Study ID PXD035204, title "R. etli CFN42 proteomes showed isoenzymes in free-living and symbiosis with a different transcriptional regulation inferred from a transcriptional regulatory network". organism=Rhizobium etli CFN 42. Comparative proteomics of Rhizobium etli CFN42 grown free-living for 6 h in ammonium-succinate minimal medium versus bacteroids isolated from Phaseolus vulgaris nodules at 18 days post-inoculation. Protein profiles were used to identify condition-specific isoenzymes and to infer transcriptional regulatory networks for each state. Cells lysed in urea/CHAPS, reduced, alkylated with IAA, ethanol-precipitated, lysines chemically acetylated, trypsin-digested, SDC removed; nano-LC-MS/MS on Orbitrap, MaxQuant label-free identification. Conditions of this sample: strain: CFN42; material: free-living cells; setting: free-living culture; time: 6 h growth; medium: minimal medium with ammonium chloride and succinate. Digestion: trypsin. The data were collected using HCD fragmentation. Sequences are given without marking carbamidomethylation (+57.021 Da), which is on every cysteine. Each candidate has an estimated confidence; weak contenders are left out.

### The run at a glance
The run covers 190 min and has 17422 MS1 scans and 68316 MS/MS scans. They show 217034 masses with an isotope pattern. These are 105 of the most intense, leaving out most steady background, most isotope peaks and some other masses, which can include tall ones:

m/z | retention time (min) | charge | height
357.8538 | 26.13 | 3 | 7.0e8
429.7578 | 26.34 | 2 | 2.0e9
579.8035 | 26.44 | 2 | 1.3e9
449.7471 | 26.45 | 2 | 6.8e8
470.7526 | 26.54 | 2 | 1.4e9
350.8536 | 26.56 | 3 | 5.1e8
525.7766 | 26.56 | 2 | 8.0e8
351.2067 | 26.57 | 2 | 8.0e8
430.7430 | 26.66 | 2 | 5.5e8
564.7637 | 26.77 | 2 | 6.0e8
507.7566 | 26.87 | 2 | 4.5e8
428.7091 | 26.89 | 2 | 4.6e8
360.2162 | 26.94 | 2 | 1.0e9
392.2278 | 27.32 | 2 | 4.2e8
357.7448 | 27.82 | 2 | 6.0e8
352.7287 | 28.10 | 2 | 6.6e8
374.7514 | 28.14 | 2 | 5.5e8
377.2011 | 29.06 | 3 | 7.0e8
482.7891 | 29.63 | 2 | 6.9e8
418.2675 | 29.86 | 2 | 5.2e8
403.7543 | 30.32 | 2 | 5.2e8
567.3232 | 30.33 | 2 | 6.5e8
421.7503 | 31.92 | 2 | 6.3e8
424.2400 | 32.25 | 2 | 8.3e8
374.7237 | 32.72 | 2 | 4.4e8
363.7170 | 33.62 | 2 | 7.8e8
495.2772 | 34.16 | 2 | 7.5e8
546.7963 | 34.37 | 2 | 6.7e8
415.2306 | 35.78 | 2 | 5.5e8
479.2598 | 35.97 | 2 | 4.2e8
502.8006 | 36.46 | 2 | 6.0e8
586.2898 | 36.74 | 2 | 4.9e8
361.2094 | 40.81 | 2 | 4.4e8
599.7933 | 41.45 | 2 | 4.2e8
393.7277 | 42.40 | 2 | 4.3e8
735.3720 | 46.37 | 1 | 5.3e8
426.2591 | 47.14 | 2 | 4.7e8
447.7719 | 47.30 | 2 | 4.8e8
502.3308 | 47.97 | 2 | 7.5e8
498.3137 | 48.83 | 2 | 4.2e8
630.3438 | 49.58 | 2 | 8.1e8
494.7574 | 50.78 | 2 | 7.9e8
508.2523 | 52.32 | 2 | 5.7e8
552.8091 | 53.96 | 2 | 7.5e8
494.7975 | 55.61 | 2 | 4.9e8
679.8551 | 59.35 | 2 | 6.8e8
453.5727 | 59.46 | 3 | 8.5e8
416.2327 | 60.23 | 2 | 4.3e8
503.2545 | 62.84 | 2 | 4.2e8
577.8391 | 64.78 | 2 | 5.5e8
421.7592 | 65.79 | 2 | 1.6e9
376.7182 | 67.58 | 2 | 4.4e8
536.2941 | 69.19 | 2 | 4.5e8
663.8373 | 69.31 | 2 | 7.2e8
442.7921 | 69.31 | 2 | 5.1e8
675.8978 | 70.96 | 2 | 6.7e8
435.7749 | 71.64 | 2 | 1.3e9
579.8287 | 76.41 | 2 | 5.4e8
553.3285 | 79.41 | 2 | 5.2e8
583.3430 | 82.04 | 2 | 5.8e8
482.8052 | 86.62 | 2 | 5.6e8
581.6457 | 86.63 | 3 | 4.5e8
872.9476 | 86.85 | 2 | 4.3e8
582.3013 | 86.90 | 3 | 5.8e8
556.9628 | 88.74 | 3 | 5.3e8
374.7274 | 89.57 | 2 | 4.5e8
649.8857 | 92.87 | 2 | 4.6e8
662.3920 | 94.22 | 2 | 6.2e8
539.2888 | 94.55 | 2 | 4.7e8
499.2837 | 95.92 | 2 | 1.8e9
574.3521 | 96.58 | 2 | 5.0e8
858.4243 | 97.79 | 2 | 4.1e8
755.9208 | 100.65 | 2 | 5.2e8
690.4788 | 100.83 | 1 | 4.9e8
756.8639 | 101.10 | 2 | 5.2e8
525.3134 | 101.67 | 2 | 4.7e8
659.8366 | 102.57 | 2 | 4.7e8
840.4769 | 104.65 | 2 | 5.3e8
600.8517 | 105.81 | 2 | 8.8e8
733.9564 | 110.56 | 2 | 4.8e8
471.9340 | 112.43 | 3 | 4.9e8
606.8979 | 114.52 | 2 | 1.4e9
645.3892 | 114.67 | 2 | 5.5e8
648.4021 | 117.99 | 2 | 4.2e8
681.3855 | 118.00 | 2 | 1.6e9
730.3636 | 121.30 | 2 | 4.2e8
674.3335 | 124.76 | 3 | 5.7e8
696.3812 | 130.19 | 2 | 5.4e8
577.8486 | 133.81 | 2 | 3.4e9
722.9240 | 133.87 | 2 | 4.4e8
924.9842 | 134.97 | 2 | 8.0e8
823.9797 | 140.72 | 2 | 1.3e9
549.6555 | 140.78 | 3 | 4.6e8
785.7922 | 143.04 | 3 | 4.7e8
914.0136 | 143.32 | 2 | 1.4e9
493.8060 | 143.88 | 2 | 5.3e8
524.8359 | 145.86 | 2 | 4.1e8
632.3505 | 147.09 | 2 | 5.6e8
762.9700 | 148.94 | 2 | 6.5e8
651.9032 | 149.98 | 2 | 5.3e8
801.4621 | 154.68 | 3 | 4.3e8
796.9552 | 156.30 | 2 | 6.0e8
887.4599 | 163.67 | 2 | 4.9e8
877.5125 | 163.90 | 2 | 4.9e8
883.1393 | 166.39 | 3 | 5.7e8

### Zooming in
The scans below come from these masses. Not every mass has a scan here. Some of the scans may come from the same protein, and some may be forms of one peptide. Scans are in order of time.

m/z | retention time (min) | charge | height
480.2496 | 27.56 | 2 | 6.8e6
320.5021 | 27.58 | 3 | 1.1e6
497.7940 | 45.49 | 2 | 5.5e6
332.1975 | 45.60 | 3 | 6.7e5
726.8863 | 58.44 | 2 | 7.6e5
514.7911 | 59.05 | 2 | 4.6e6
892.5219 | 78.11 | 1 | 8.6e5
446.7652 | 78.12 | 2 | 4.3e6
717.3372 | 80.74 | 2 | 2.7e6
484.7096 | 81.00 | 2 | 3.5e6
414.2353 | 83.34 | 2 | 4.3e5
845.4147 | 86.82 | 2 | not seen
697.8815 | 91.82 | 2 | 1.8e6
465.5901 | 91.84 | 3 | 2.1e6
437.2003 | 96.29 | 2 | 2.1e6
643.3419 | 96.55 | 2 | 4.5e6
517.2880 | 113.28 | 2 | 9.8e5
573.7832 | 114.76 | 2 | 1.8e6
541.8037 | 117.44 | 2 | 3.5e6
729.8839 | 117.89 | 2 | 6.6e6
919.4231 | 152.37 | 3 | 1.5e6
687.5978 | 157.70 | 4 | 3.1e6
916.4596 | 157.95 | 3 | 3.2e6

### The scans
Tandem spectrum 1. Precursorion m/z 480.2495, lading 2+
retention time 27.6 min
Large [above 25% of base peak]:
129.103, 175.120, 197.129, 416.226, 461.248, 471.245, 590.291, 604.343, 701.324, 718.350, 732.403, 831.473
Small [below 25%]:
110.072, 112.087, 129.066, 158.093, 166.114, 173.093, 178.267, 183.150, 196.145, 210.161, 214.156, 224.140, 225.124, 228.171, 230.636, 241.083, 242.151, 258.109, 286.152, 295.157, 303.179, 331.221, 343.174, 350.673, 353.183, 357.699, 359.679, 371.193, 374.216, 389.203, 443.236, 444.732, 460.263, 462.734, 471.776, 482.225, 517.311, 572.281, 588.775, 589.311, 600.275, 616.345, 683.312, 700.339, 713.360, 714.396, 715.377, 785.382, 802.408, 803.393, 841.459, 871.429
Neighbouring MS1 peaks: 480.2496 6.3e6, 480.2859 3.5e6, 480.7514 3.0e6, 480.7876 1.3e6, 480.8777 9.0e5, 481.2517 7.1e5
What each peak is: 175.120 (y(1)); 331.221 (y(2)); 460.263 (y(3)); 589.311 (y(4)); 295.157 (y(4)++); 718.350 (y(5)); 359.679 (y(5)++); 444.732 (y(7)++); 129.066 (b(2)); 242.151 (b(3)); 371.193 (b(4)); 785.382 (b(7)); 158.093 (y(1)-NH3); 443.236 (y(3)-NH3); 572.281 (y(4)-NH3); 286.152 (y(4)-H2O++); 700.339 (y(5)-H2O); 701.324 (y(5)-NH3); 350.673 (y(5)-H2O++); 871.429 (y(7)-NH3); 224.140 (b(3)-H2O); 353.183 (b(4)-H2O); 482.225 (b(5)-H2O); 214.156 (a(3)); 471.245 (parent-H2O++); 112.087 (Imm-R-NH3)
Candidate sequences:
* AGLEEERR, probability 0.95
Source protein: DNA 3'-5' helicase (uvrD2, Q2K6E9)
Probable co-eluting peptide: RADGEAIAR, charge 2, m/z 479.76; its peaks: 343.174 (b(3)); 600.275 (b(6)); 616.345 (y(6)); 713.360 (b(7)); 802.408 (y(8))

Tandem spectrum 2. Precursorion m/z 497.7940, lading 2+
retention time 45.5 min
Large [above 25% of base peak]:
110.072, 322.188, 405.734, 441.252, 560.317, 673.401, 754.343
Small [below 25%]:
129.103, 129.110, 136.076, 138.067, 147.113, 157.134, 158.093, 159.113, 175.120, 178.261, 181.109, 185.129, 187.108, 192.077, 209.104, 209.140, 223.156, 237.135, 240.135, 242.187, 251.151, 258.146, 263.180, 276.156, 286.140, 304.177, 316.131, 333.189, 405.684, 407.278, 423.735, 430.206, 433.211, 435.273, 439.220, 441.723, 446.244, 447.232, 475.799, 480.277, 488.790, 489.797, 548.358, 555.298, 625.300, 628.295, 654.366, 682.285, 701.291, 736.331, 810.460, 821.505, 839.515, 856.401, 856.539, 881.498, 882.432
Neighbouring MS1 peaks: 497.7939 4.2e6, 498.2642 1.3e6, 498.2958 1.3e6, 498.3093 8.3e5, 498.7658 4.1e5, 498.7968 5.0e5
What each peak is: 175.120 (y(1)); 333.189 (y(3)); 447.232 (y(4)); 560.317 (y(5)); 673.401 (y(6)); 810.460 (y(7)); 405.734 (y(7)++); 881.498 (y(8)); 441.252 (y(8)++); 185.129 (b(2)); 322.188 (b(3)); 435.273 (b(4)); 548.358 (b(5)); 158.093 (y(1)-NH3); 430.206 (y(4)-NH3); 304.177 (b(3)-H2O); 157.134 (a(2)); 407.278 (a(4)); 488.790 (parent-H2O++); 181.109 (int. AH-CO); 209.104 (int. AH); 223.156 (int. HI-CO); 251.151 (int. HI); 110.072 (Imm-H)
Candidate sequences:
* IAHILNTGR, probability 0.99
Source protein: DNA 3'-5' helicase (uvrD2, Q2K6E9)
Probable co-eluting peptide: IKEWYEK, charge 2, m/z 498.26; its peaks: 147.113 (y(1)); 242.187 (b(2)); 276.156 (y(2)); 439.220 (y(3)); 625.300 (y(4)); 754.343 (y(5)); 882.432 (y(6))

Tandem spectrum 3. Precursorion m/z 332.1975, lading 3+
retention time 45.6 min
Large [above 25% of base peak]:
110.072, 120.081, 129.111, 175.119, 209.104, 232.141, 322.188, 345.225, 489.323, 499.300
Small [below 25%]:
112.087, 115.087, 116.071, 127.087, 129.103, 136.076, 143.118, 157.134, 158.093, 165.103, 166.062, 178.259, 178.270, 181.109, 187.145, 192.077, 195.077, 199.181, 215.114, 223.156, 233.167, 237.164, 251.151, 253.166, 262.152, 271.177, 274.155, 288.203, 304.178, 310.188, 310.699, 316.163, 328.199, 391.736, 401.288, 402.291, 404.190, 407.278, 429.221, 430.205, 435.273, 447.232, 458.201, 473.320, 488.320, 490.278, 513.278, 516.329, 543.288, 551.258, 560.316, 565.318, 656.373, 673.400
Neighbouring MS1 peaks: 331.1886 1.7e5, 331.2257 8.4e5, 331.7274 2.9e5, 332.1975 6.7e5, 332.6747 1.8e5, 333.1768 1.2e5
Same neutral mass as scan 2, in a different charge state and at about the same time. The peaks in common include that scan's b(3), b(4), y(1), y(4), y(5) and y(6).
What each peak is: 175.119 (y(1)); 232.141 (y(2)); 447.232 (y(4)); 560.316 (y(5)); 673.400 (y(6)); 322.188 (b(3)); 435.273 (b(4)); 158.093 (y(1)-NH3); 215.114 (y(2)-NH3); 316.163 (y(3)-NH3); 429.221 (y(4)-H2O); 430.205 (y(4)-NH3); 543.288 (y(5)-NH3); 656.373 (y(6)-NH3); 328.199 (y(6)-H2O++); 304.178 (b(3)-H2O); 157.134 (a(2)); 407.278 (a(4)); 110.072 (Imm-H); 112.087 (Imm-R-NH3)
Candidate sequences:
* IAHILNTGR, probability 0.99
Source protein: DNA 3'-5' helicase (uvrD2, Q2K6E9)

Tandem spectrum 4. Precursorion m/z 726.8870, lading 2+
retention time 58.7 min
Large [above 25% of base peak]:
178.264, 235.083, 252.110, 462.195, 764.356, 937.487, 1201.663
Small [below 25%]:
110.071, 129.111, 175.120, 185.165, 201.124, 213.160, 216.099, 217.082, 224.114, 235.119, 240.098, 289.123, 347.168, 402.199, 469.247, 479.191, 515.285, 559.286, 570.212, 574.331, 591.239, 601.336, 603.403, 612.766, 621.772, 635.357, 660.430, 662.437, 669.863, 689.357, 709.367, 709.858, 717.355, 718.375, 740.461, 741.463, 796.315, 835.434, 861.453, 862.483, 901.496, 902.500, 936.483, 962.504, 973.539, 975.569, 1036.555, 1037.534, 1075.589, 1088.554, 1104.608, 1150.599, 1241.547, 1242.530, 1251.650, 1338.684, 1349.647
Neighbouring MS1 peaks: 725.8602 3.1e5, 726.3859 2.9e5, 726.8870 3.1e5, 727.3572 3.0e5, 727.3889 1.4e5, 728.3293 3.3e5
What each peak is: no ion series assigned
Candidate sequences: no peptide assigned

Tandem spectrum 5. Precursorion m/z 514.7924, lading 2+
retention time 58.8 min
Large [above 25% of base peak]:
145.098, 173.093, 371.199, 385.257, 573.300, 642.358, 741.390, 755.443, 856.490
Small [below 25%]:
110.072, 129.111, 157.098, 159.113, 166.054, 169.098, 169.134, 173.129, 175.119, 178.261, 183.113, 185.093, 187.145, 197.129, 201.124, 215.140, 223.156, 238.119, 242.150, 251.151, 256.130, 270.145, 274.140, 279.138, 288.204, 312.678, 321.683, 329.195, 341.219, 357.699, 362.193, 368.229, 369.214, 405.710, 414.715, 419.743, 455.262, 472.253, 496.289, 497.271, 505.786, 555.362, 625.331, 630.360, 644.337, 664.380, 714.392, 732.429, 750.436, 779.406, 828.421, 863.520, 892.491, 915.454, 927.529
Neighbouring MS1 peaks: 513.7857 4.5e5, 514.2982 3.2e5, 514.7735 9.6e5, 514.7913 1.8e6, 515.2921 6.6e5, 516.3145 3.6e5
What each peak is: 175.119 (y(1)); 288.204 (y(2)); 385.257 (y(3)); 642.358 (y(5)); 321.683 (y(5)++); 755.443 (y(6)); 856.490 (y(7)); 927.529 (y(8)); 173.093 (b(2)); 274.140 (b(3)); 368.229 (y(3)-NH3); 496.289 (y(4)-H2O); 625.331 (y(5)-NH3); 312.678 (y(5)-H2O++); 419.743 (y(7)-H2O++); 455.262 (y(8)-H2O++); 256.130 (b(3)-H2O); 369.214 (b(4)-H2O); 497.271 (b(5)-H2O); 145.098 (a(2)); 505.786 (parent-H2O++); 187.145 (int. TL-CO); 197.129 (int. TL-H2O); 215.140 (int. TL); 242.150 (int. LQ)
Candidate sequences:
* TATLQEPIR, probability 0.99
Source protein: Hypothetical conserved protein (RHE_CH03558, Q2K4C2)

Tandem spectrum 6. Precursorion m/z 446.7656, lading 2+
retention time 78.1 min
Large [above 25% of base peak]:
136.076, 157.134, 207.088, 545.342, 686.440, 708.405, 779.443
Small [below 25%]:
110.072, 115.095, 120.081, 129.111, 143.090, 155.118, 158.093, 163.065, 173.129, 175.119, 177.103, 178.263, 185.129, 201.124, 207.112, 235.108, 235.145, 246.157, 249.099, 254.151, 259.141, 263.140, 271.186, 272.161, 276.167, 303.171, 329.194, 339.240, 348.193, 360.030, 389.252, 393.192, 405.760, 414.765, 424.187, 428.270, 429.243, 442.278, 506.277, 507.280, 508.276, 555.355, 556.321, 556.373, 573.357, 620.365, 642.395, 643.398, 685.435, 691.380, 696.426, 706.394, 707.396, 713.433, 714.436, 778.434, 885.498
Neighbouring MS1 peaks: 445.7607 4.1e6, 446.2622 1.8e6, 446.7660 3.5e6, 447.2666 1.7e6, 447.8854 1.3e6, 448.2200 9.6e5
What each peak is: 175.119 (y(1)); 276.167 (y(2)); 389.252 (y(3)); 545.342 (y(5)); 708.405 (y(6)); 779.443 (y(7)); 185.129 (b(2)); 348.193 (b(3)); 158.093 (y(1)-NH3); 259.141 (y(2)-NH3); 691.380 (y(6)-NH3); 157.134 (a(2)); 254.151 (int. GIT-H2O); 272.161 (int. GIT); 136.076 (Imm-Y)
Candidate sequences:
* LAYVGITR, probability 0.90
Source protein: DNA 3'-5' helicase (uvrD2, Q2K6E9)

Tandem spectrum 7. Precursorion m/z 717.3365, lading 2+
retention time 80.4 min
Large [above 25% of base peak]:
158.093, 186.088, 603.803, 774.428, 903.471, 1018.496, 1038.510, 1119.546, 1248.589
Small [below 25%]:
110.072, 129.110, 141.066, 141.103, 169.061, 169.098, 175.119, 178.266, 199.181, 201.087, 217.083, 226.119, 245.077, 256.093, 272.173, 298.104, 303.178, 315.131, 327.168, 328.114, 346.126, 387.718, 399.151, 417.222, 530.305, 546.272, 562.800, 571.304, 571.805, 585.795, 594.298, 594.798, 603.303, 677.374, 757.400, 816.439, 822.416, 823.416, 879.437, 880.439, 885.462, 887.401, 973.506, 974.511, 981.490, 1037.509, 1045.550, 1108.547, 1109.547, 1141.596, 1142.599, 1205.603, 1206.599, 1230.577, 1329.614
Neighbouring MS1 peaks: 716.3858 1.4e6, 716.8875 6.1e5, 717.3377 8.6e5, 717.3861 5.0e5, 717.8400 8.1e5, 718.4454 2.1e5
What each peak is: 175.119 (y(1)); 303.178 (y(2)); 417.222 (y(3)); 530.305 (y(4)); 677.374 (y(5)); 774.428 (y(6)); 387.718 (y(6)++); 903.471 (y(7)); 1018.496 (y(8)); 1119.546 (y(9)); 1248.589 (y(10)); 186.088 (b(2)); 315.131 (b(3)); 757.400 (y(6)-NH3); 885.462 (y(7)-H2O); 1230.577 (y(10)-H2O); 169.061 (b(2)-NH3); 298.104 (b(3)-NH3); 399.151 (b(4)-NH3); 158.093 (a(2)); 201.087 (int. AE); 217.083 (int. TD); 245.077 (int. DE); 328.114 (int. ETD-H2O); 346.126 (int. ETD)
Candidate sequences:
* NAETDEPFLNQR, probability 0.99
Source protein: Hypothetical conserved protein (RHE_CH03558, Q2K4C2)
Probable co-eluting peptide: LIPAGTGGTM(ox)TQIR, charge 2, m/z 716.38; its peaks: 822.416 (y(7)); 879.437 (y(8)); 1037.509 (y(10)); 1108.547 (y(11)); 1205.603 (y(12))

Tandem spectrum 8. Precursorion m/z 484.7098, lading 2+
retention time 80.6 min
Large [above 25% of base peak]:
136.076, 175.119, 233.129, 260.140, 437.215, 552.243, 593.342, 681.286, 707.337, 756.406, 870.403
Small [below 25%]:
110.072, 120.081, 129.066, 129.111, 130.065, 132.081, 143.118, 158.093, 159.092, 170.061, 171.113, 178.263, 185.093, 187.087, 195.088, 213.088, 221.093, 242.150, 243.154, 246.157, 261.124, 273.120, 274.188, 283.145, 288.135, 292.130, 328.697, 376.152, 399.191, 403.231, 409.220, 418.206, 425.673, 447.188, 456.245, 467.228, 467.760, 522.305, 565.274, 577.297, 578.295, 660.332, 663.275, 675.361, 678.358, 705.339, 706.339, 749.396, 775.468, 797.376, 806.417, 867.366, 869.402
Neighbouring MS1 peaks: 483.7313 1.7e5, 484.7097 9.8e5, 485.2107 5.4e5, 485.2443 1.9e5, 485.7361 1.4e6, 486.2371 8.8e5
What each peak is: 175.119 (y(1)); 437.215 (y(3)); 552.243 (y(4)); 681.286 (y(5)); 867.366 (y(6)); 288.135 (b(2)); 158.093 (y(1)-NH3); 273.120 (y(2)-NH3); 663.275 (y(5)-H2O); 425.673 (y(6)-NH3++); 260.140 (a(2)); 120.081 (Imm-F); 159.092 (Imm-W)
Candidate sequences:
* TWEDFDR, probability 0.99
Source protein: Urocanate hydratase (hutUe, Q2K063)

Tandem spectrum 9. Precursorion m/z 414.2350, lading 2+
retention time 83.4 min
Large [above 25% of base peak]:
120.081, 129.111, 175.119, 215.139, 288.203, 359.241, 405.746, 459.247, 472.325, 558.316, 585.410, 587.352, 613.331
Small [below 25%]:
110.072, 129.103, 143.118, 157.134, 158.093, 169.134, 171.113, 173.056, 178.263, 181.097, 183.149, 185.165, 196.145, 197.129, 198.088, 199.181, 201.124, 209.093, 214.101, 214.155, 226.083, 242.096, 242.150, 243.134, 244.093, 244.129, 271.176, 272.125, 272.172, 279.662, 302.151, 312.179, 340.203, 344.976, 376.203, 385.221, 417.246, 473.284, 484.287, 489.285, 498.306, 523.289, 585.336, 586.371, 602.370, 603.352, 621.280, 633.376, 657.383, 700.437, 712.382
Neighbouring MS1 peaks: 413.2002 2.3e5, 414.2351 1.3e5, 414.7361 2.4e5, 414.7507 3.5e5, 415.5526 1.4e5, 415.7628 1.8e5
What each peak is: 215.139 (y(2)); 385.221 (b(3)); 484.287 (b(4)); 613.331 (b(5)); 197.129 (y(2)-H2O); 201.124 (a(2)); 585.336 (a(5))
Candidate sequences:
* DLRVEPV, probability 0.75
Source protein: Hypothetical conserved protein (RHE_CH03558, Q2K4C2), if the peptide is right
Probable co-eluting peptide: QDLIAIR, charge 2, m/z 414.75; its peaks: 175.119 (y(1)); 244.093 (b(2)); 288.203 (y(2)); 359.241 (y(3)); 472.325 (y(4)); 585.410 (y(5)); 700.437 (y(6))

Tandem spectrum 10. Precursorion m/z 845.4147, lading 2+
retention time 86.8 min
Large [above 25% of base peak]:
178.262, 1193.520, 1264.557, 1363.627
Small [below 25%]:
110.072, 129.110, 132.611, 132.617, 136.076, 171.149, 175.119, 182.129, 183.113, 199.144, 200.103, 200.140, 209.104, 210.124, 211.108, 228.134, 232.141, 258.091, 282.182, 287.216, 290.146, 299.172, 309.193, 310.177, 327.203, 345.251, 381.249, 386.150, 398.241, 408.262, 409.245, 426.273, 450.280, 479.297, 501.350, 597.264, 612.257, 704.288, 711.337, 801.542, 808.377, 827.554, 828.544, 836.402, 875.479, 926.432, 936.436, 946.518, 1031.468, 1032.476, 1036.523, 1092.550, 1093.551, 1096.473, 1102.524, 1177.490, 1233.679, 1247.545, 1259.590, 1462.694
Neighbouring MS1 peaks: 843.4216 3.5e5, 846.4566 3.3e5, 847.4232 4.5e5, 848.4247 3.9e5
What each peak is: 175.119 (y(1)); 612.257 (y(4)); 808.377 (y(6)); 936.436 (y(7)); 1096.473 (y(8)); 1193.520 (y(9)); 597.264 (y(9)++); 1264.557 (y(10)); 1363.627 (y(11)); 1462.694 (y(12)); 228.134 (b(2)); 327.203 (b(3)); 426.273 (b(4)); 210.124 (b(2)-H2O); 211.108 (b(2)-NH3); 309.193 (b(3)-H2O); 310.177 (b(3)-NH3); 408.262 (b(4)-H2O); 409.245 (b(4)-NH3); 479.297 (b(5)-H2O); 200.140 (a(2)); 836.402 (parent-H2O++); 171.149 (int. VV-CO); 199.144 (int. VV); 258.091 (int. PC); 386.150 (int. PCQ); 136.076 (Imm-Y)
Candidate sequences:
* QVVVAPCQPVNCYR, probability 0.99
Source protein: Probable hydrolase protein (RHE_PC00089, Q2K1D6)

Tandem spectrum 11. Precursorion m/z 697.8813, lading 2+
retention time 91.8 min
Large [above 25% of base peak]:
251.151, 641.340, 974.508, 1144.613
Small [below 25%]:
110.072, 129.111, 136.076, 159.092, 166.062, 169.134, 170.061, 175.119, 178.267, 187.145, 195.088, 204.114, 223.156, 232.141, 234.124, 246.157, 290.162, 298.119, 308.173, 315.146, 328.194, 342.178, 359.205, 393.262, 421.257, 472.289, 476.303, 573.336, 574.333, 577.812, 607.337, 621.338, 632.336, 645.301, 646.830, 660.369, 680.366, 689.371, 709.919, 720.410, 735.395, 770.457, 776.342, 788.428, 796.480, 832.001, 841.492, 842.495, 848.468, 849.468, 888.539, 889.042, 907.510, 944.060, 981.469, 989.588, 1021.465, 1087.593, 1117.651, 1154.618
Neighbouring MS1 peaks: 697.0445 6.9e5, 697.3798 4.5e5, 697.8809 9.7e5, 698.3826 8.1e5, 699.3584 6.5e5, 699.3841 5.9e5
What each peak is: 175.119 (y(1)); 359.205 (y(3)); 472.289 (y(4)); 573.336 (y(5)); 660.369 (y(6)); 788.428 (y(7)); 974.508 (y(8)); 1087.593 (y(9)); 1144.613 (y(10)); 641.340 (y(11)++); 251.151 (b(2)); 308.173 (b(3)); 421.257 (b(4)); 607.337 (b(5)); 735.395 (b(6)); 342.178 (y(3)-NH3); 632.336 (y(11)-H2O++); 290.162 (b(3)-H2O); 223.156 (a(2)); 393.262 (a(4)); 689.371 (parent-NH3++); 195.088 (int. HG); 315.146 (int. WQ); 110.072 (Imm-H); 159.092 (Imm-W)
Candidate sequences:
* IHGLWQSTLPSR, probability 0.99
Source protein: DNA 3'-5' helicase (uvrD2, Q2K6E9)
Probable co-eluting peptide: IVHEAAVAGVDGQAPVTAAVGR, charge 3, m/z 696.71; its peaks: 232.141 (y(2)); 574.333 (y(6)); 621.338 (b(6)); 720.410 (b(7)); 770.457 (y(8)); 841.492 (y(9)); 848.468 (b(9))

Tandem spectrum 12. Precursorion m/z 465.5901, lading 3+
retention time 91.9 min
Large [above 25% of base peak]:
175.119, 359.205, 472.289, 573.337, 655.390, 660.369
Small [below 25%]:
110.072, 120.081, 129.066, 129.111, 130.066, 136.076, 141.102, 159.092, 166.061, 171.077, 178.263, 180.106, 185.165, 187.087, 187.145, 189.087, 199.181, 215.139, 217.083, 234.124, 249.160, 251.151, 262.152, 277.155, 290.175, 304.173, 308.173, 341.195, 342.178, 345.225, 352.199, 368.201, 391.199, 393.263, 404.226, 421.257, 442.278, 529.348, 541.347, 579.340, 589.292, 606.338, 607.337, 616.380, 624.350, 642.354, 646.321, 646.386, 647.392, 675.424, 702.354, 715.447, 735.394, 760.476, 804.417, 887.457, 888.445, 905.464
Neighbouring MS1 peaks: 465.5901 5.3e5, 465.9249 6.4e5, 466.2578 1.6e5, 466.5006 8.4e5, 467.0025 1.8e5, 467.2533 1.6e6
Same neutral mass as scan 11, in a different charge state and at about the same time. Recurring here: that scan's b(4), b(5), b(6), y(1), y(3), y(4), y(5) and y(6).
What each peak is: 175.119 (y(1)); 262.152 (y(2)); 359.205 (y(3)); 180.106 (y(3)++); 472.289 (y(4)); 573.337 (y(5)); 660.369 (y(6)); 251.151 (b(2)); 308.173 (b(3)); 421.257 (b(4)); 607.337 (b(5)); 304.173 (b(5)++); 735.394 (b(6)); 368.201 (b(6)++); 341.195 (y(3)-H2O); 342.178 (y(3)-NH3); 642.354 (y(6)-H2O); 804.417 (b(7)-H2O); 905.464 (b(8)-H2O); 393.263 (a(4)); 579.340 (a(5)); 171.077 (int. ST-H2O); 187.145 (int. TL-CO); 189.087 (int. ST); 215.139 (int. TL); 110.072 (Imm-H); 159.092 (Imm-W)
Candidate sequences:
* IHGLWQSTLPSR, probability 0.99
Source protein: DNA 3'-5' helicase (uvrD2, Q2K6E9)

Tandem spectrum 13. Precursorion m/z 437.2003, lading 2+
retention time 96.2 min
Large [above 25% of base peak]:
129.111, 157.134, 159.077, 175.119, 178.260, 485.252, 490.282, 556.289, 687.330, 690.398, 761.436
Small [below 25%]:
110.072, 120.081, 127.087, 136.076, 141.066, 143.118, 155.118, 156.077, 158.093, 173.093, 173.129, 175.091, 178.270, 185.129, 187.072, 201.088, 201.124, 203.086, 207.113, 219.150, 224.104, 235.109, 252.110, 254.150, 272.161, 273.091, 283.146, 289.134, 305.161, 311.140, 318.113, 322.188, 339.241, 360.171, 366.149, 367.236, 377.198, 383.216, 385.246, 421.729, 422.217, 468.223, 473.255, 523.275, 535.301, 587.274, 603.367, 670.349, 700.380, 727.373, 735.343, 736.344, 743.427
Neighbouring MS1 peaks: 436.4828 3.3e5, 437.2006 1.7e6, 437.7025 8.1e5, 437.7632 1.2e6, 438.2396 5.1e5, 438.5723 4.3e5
What each peak is: 175.119 (y(1)); 322.188 (y(2)); 485.252 (y(3)); 556.289 (y(4)); 687.330 (y(5)); 187.072 (b(2)); 318.113 (b(3)); 158.093 (y(1)-NH3); 305.161 (y(2)-NH3); 468.223 (y(3)-NH3); 159.077 (a(2)); 175.091 (int. AM-CO); 203.086 (int. AM); 207.113 (int. AY-CO); 235.109 (int. AY); 283.146 (int. YF-CO); 311.140 (int. YF); 366.149 (int. MAY); 120.081 (Imm-F); 136.076 (Imm-Y)
Candidate sequences:
* DAMAYFR, probability 0.98
Source protein: DNA 3'-5' helicase (uvrD2, Q2K6E9)
Probable co-eluting peptide: LASIIAMR, charge 2, m/z 437.76; its peaks: 185.129 (b(2)); 272.161 (b(3)); 377.198 (y(3)); 385.246 (b(4)); 490.282 (y(4)); 603.367 (y(5)); 690.398 (y(6)); 761.436 (y(7))

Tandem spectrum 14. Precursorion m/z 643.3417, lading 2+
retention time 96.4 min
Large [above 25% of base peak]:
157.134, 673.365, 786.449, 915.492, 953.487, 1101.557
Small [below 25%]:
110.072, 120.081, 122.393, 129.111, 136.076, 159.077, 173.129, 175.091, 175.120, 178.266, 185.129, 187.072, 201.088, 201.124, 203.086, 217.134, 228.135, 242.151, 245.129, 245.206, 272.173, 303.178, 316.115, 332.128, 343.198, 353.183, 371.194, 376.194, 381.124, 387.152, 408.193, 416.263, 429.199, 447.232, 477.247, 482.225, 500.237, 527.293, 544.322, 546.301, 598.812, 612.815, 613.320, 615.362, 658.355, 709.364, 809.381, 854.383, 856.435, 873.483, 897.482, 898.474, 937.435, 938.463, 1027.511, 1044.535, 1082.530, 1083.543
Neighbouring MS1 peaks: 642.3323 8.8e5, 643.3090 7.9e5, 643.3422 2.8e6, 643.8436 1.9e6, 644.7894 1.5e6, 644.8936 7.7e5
What each peak is: 175.120 (y(1)); 303.178 (y(2)); 416.263 (y(3)); 544.322 (y(4)); 673.365 (y(5)); 786.449 (y(6)); 915.492 (y(7)); 1044.535 (y(8)); 1101.557 (y(9)); 185.129 (b(2)); 242.151 (b(3)); 371.194 (b(4)); 500.237 (b(5)); 613.320 (b(6)); 527.293 (y(4)-NH3); 897.482 (y(7)-H2O); 1027.511 (y(8)-NH3); 1083.543 (y(9)-H2O); 353.183 (b(4)-H2O); 482.225 (b(5)-H2O); 157.134 (a(2)); 343.198 (a(4)); 159.077 (int. GE-CO); 187.072 (int. GE); 316.115 (int. GEE); 429.199 (int. IGEE)
Candidate sequences:
* AIGEEIEQLQR, probability 0.99
Source protein: DNA 3'-5' helicase (uvrD2, Q2K6E9)

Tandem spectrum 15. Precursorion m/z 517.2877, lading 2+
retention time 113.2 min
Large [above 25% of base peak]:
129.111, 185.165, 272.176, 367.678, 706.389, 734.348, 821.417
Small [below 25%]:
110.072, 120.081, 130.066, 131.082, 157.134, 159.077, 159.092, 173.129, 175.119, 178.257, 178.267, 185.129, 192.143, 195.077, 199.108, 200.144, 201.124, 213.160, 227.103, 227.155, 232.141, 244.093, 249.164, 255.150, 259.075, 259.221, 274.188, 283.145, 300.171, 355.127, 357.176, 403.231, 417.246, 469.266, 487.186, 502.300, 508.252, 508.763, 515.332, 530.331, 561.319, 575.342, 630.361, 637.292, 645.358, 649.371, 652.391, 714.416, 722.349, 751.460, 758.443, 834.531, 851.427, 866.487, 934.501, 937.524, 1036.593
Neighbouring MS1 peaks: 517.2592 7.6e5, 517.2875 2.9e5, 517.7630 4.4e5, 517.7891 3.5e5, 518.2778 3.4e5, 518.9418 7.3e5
What each peak is: 274.188 (y(2)); 403.231 (y(3)); 502.300 (y(4)); 649.371 (y(5)); 706.389 (y(6)); 821.417 (y(7)); 934.501 (y(8)); 213.160 (b(2)); 185.165 (a(2)); 120.081 (Imm-F)
Candidate sequences:
* VLDGFVERV, probability 0.99
Source protein: DNA 3'-5' helicase (uvrD2, Q2K6E9)

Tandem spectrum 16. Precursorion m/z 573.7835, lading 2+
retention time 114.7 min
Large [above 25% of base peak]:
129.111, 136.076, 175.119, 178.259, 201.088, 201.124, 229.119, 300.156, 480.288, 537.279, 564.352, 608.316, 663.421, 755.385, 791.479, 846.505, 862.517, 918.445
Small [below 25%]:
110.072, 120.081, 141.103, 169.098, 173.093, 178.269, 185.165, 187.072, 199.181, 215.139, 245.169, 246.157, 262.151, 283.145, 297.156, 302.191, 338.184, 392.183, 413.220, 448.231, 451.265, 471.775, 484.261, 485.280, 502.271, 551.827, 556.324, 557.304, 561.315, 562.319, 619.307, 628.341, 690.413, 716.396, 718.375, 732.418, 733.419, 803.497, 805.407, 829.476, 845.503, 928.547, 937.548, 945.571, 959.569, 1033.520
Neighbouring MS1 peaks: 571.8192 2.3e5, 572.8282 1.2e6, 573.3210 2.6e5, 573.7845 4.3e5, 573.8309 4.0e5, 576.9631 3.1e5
What each peak is: 175.119 (y(1)); 246.157 (y(2)); 537.279 (y(4)); 608.316 (y(5)); 755.385 (y(6)); 918.445 (y(7)); 229.119 (b(2)); 392.183 (b(3)); 201.124 (a(2)); 120.081 (Imm-F); 136.076 (Imm-Y)
Candidate sequences:
* DLYFAYQAR, probability 0.99
Source protein: DNA 3'-5' helicase (uvrD2, Q2K6E9)
Probable co-eluting peptide: ADPAQVLLYR, charge 2, m/z 573.32; its peaks: 187.072 (b(2)); 338.184 (y(2)); 451.265 (y(3)); 564.352 (y(4)); 663.421 (y(5)); 791.479 (y(6)); 862.517 (y(7)); 959.569 (y(8))

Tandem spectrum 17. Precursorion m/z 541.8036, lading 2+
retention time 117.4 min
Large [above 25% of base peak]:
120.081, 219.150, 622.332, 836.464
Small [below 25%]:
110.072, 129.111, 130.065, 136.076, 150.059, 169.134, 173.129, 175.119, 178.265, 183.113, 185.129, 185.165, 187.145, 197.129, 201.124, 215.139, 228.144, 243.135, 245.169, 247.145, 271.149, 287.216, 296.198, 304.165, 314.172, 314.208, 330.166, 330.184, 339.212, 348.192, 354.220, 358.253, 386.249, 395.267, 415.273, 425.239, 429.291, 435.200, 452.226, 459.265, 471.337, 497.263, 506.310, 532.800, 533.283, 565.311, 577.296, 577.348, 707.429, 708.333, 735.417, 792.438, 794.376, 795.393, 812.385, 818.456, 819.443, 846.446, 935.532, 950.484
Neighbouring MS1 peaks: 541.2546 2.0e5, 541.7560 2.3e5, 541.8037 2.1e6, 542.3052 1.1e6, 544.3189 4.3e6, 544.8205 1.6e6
What each peak is: 175.119 (y(1)); 452.226 (y(3)); 565.311 (y(4)); 622.332 (y(5)); 735.417 (y(6)); 836.464 (y(7)); 935.532 (y(8)); 247.145 (b(2)); 348.192 (b(3)); 435.200 (y(3)-NH3); 818.456 (y(7)-H2O); 819.443 (y(7)-NH3); 459.265 (y(8)-H2O++); 330.184 (b(3)-H2O); 219.150 (a(2)); 532.800 (parent-H2O++); 173.129 (int. VT-CO); 183.113 (int. VT-H2O); 187.145 (int. TL-CO); 197.129 (int. TL-H2O); 201.124 (int. VT); 215.139 (int. TL); 296.198 (int. VTL-H2O); 314.208 (int. VTL); 120.081 (Imm-F); 136.076 (Imm-Y)
Candidate sequences:
* FVTLGLNYR, probability 0.99
Source protein: DNA 3'-5' helicase (uvrD2, Q2K6E9)

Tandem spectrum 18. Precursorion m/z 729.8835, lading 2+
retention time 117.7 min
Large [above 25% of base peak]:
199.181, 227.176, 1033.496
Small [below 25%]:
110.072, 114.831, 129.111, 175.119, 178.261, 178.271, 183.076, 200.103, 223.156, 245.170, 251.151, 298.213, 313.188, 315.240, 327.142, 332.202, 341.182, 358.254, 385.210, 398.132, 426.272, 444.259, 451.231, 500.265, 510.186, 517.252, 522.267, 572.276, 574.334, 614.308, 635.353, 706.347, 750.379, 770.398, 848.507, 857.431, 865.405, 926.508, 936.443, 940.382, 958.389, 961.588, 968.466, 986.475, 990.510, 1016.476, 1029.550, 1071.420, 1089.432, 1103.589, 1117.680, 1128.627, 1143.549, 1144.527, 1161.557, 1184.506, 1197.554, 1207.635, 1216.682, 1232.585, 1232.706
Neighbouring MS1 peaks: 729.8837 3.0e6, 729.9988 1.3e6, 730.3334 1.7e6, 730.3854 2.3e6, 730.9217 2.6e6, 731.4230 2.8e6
What each peak is: 175.119 (y(1)); 451.231 (y(3)); 522.267 (y(4)); 635.353 (y(5)); 750.379 (y(6)); 865.405 (y(7)); 936.443 (y(8)); 1033.496 (y(9)); 517.252 (y(9)++); 1161.557 (y(10)); 1232.585 (y(11)); 227.176 (b(2)); 298.213 (b(3)); 426.272 (b(4)); 1016.476 (y(9)-NH3); 1143.549 (y(10)-H2O); 1144.527 (y(10)-NH3); 572.276 (y(10)-H2O++); 199.181 (a(2)); 200.103 (int. AQ); 313.188 (int. IAQ)
Candidate sequences:
* LIAQPADDLAFER, probability 0.99
Source protein: DNA 3'-5' helicase (uvrD2, Q2K6E9)

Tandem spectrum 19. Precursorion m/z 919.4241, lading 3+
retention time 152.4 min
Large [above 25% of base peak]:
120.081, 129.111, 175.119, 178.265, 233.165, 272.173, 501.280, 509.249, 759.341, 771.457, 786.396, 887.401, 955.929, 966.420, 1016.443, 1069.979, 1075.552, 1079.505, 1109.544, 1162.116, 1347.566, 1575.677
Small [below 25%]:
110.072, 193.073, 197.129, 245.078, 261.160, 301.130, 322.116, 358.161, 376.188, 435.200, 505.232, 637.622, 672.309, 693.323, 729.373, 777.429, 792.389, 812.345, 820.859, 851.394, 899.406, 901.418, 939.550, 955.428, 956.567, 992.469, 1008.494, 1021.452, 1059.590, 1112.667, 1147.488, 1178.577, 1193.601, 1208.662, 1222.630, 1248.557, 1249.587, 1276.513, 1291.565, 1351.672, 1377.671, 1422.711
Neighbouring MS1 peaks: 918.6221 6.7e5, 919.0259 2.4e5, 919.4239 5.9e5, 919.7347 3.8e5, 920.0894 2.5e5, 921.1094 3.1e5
What each peak is: 175.119 (y(1)); 509.249 (y(5)); 672.309 (y(6)); 759.341 (y(7)); 887.401 (y(8)); 1016.443 (y(9)); 1147.488 (y(10)); 1347.566 (y(12)); 1575.677 (y(14)); 1021.452 (y(18)++); 1069.979 (y(19)++); 1248.557 (y(22)++); 261.160 (b(2)); 376.188 (b(3)); 505.232 (b(4)); 1291.565 (b(23)++); 435.200 (y(4)-NH3); 233.165 (a(2)); 358.161 (int. LDE); 693.323 (int. PETHVE); 110.072 (Imm-H); 120.081 (Imm-F)
Candidate sequences:
* FLDELPETHVEVAEMEQSYGGYGR, probability 0.99
Source protein: DNA 3'-5' helicase (uvrD2, Q2K6E9)

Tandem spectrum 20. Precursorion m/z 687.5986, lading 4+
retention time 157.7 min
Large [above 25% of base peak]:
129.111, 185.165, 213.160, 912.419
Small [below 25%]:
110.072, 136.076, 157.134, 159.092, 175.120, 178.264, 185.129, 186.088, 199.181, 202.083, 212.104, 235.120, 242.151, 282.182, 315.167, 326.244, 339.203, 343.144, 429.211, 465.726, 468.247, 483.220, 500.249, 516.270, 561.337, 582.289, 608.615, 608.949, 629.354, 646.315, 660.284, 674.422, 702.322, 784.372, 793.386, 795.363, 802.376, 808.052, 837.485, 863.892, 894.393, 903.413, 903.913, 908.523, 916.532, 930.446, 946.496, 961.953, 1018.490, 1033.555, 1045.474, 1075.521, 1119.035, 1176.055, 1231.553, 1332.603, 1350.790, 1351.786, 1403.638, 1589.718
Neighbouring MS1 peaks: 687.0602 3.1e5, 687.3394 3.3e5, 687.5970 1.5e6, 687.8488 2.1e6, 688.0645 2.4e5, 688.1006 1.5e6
What each peak is: 175.120 (y(1)); 646.315 (y(5)); 793.386 (y(6)); 930.446 (y(7)); 465.726 (y(7)++); 1045.474 (y(8)); 1231.553 (y(9)); 1332.603 (y(10)); 1403.638 (y(11)); 702.322 (y(11)++); 1589.718 (y(12)); 795.363 (y(12)++); 863.892 (y(13)++); 912.419 (y(14)++); 608.615 (y(14)+++); 961.953 (y(15)++); 1018.490 (y(16)++); 1075.521 (y(17)++); 1119.035 (y(18)++); 1176.055 (y(19)++); 784.372 (y(19)+++); 808.052 (y(20)+++); 213.160 (b(2)); 326.244 (b(3)); 903.413 (y(14)-H2O++); 903.913 (y(14)-NH3++); 185.165 (a(2)); 157.134 (int. IA-CO); 185.129 (int. IA); 186.088 (int. AN); 202.083 (int. NS); 235.120 (int. PH); 315.167 (int. SNL); 429.211 (int. NSNL); 110.072 (Imm-H); 159.092 (Imm-W); 608.949 (y(14)+++ isotope)
Candidate sequences:
* VLIANSNLVPHWATWDHFNELDR, probability 0.99
Source protein: Urocanate hydratase (hutUe, Q2K063)

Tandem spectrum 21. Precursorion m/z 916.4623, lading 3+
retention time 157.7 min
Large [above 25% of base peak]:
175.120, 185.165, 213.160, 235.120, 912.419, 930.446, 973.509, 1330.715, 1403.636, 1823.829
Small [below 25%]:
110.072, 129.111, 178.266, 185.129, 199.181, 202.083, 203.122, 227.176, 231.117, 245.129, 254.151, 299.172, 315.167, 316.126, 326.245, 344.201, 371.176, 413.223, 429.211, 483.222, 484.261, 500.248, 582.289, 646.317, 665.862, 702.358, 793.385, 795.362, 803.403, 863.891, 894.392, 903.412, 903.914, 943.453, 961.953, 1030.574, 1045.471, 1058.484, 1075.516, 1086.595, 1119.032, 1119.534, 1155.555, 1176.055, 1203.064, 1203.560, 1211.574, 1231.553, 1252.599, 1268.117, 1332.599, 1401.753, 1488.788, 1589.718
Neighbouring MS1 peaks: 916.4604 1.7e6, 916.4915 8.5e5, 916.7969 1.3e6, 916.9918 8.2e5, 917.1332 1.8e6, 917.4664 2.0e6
Same neutral mass as scan 20, in a different charge state and at about the same time. The peaks in common include scan 20's y(12), y(12)++, y(13)++, y(14)++, y(15)++, y(17)++, y(18)++ and y(19)++.
What each peak is: 175.120 (y(1)); 646.317 (y(5)); 793.385 (y(6)); 930.446 (y(7)); 1045.471 (y(8)); 1231.553 (y(9)); 1332.599 (y(10)); 1403.636 (y(11)); 1589.718 (y(12)); 795.362 (y(12)++); 863.891 (y(13)++); 1823.829 (y(14)); 912.419 (y(14)++); 961.953 (y(15)++); 1075.516 (y(17)++); 1119.032 (y(18)++); 1176.055 (y(19)++); 1211.574 (y(20)++); 1268.117 (y(21)++); 213.160 (b(2)); 326.245 (b(3)); 903.412 (y(14)-H2O++); 903.914 (y(14)-NH3++); 1203.064 (y(20)-NH3++); 185.165 (a(2)); 185.129 (int. IA); 199.181 (int. LI-CO); 202.083 (int. NS); 227.176 (int. LI); 235.120 (int. PH); 299.172 (int. IAN); 315.167 (int. SNL); 316.126 (int. NSN); 429.211 (int. NSNL); 110.072 (Imm-H); 1119.534 (y(18)++ isotope); 1203.560 (y(20)-NH3++ isotope)
Candidate sequences:
* VLIANSNLVPHWATWDHFNELDR, probability 0.99
Source protein: Urocanate hydratase (hutUe, Q2K063)

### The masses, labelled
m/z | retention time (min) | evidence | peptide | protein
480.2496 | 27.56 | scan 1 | AGLEEERR | uvrD2
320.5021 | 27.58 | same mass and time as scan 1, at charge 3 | AGLEEERR | uvrD2
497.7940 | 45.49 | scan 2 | IAHILNTGR | uvrD2
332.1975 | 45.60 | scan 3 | IAHILNTGR | uvrD2
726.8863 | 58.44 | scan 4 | unknown | -
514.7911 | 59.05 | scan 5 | TATLQEPIR | Hypothetical conserved protein (Q2K4C2)
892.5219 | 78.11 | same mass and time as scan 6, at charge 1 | LAYVGITR | uvrD2
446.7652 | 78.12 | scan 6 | LAYVGITR | uvrD2
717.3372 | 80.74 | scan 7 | NAETDEPFLNQR | Hypothetical conserved protein (Q2K4C2)
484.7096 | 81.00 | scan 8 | TWEDFDR | hutUe
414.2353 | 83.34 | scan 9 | DLRVEPV (uncertain) | Hypothetical conserved protein (Q2K4C2), if the peptide is right
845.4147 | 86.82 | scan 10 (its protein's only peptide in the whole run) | QVVVAPCQPVNCYR | Probable hydrolase protein (Q2K1D6) (rests on one peptide)
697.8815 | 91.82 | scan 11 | IHGLWQSTLPSR | uvrD2
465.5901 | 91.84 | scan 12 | IHGLWQSTLPSR | uvrD2
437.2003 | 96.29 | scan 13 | DAMAYFR | uvrD2
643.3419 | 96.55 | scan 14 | AIGEEIEQLQR | uvrD2
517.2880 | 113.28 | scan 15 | VLDGFVERV | uvrD2
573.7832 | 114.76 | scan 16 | DLYFAYQAR | uvrD2
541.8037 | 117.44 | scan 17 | FVTLGLNYR | uvrD2
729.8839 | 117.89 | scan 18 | LIAQPADDLAFER | uvrD2
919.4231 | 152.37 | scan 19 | FLDELPETHVEVAEMEQSYGGYGR | uvrD2
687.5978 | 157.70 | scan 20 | VLIANSNLVPHWATWDHFNELDR | hutUe
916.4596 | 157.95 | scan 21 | VLIANSNLVPHWATWDHFNELDR | hutUe

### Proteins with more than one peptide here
- Scans 1, 2, 3, 6, 11, 12, 13, 14, 15, 16, 17, 18 and 19: 11 peptides of DNA 3'-5' helicase (uvrD2, Q2K6E9). These scans cover residues 74-82, 206-214, 372-382, 407-415, 430-449, 622-637, 652-687 and 800-808 of its 808 residues.
- Scans 5 and 7: 2 peptides of Hypothetical conserved protein (RHE_CH03558, Q2K4C2). These scans cover residues 83-94 and 102-110 of its 151 residues. Scan 9 may belong here too.
- Scans 8, 20 and 21: 2 peptides of Urocanate hydratase (hutUe, Q2K063). These scans cover residues 60-66 and 100-122 of its 557 residues.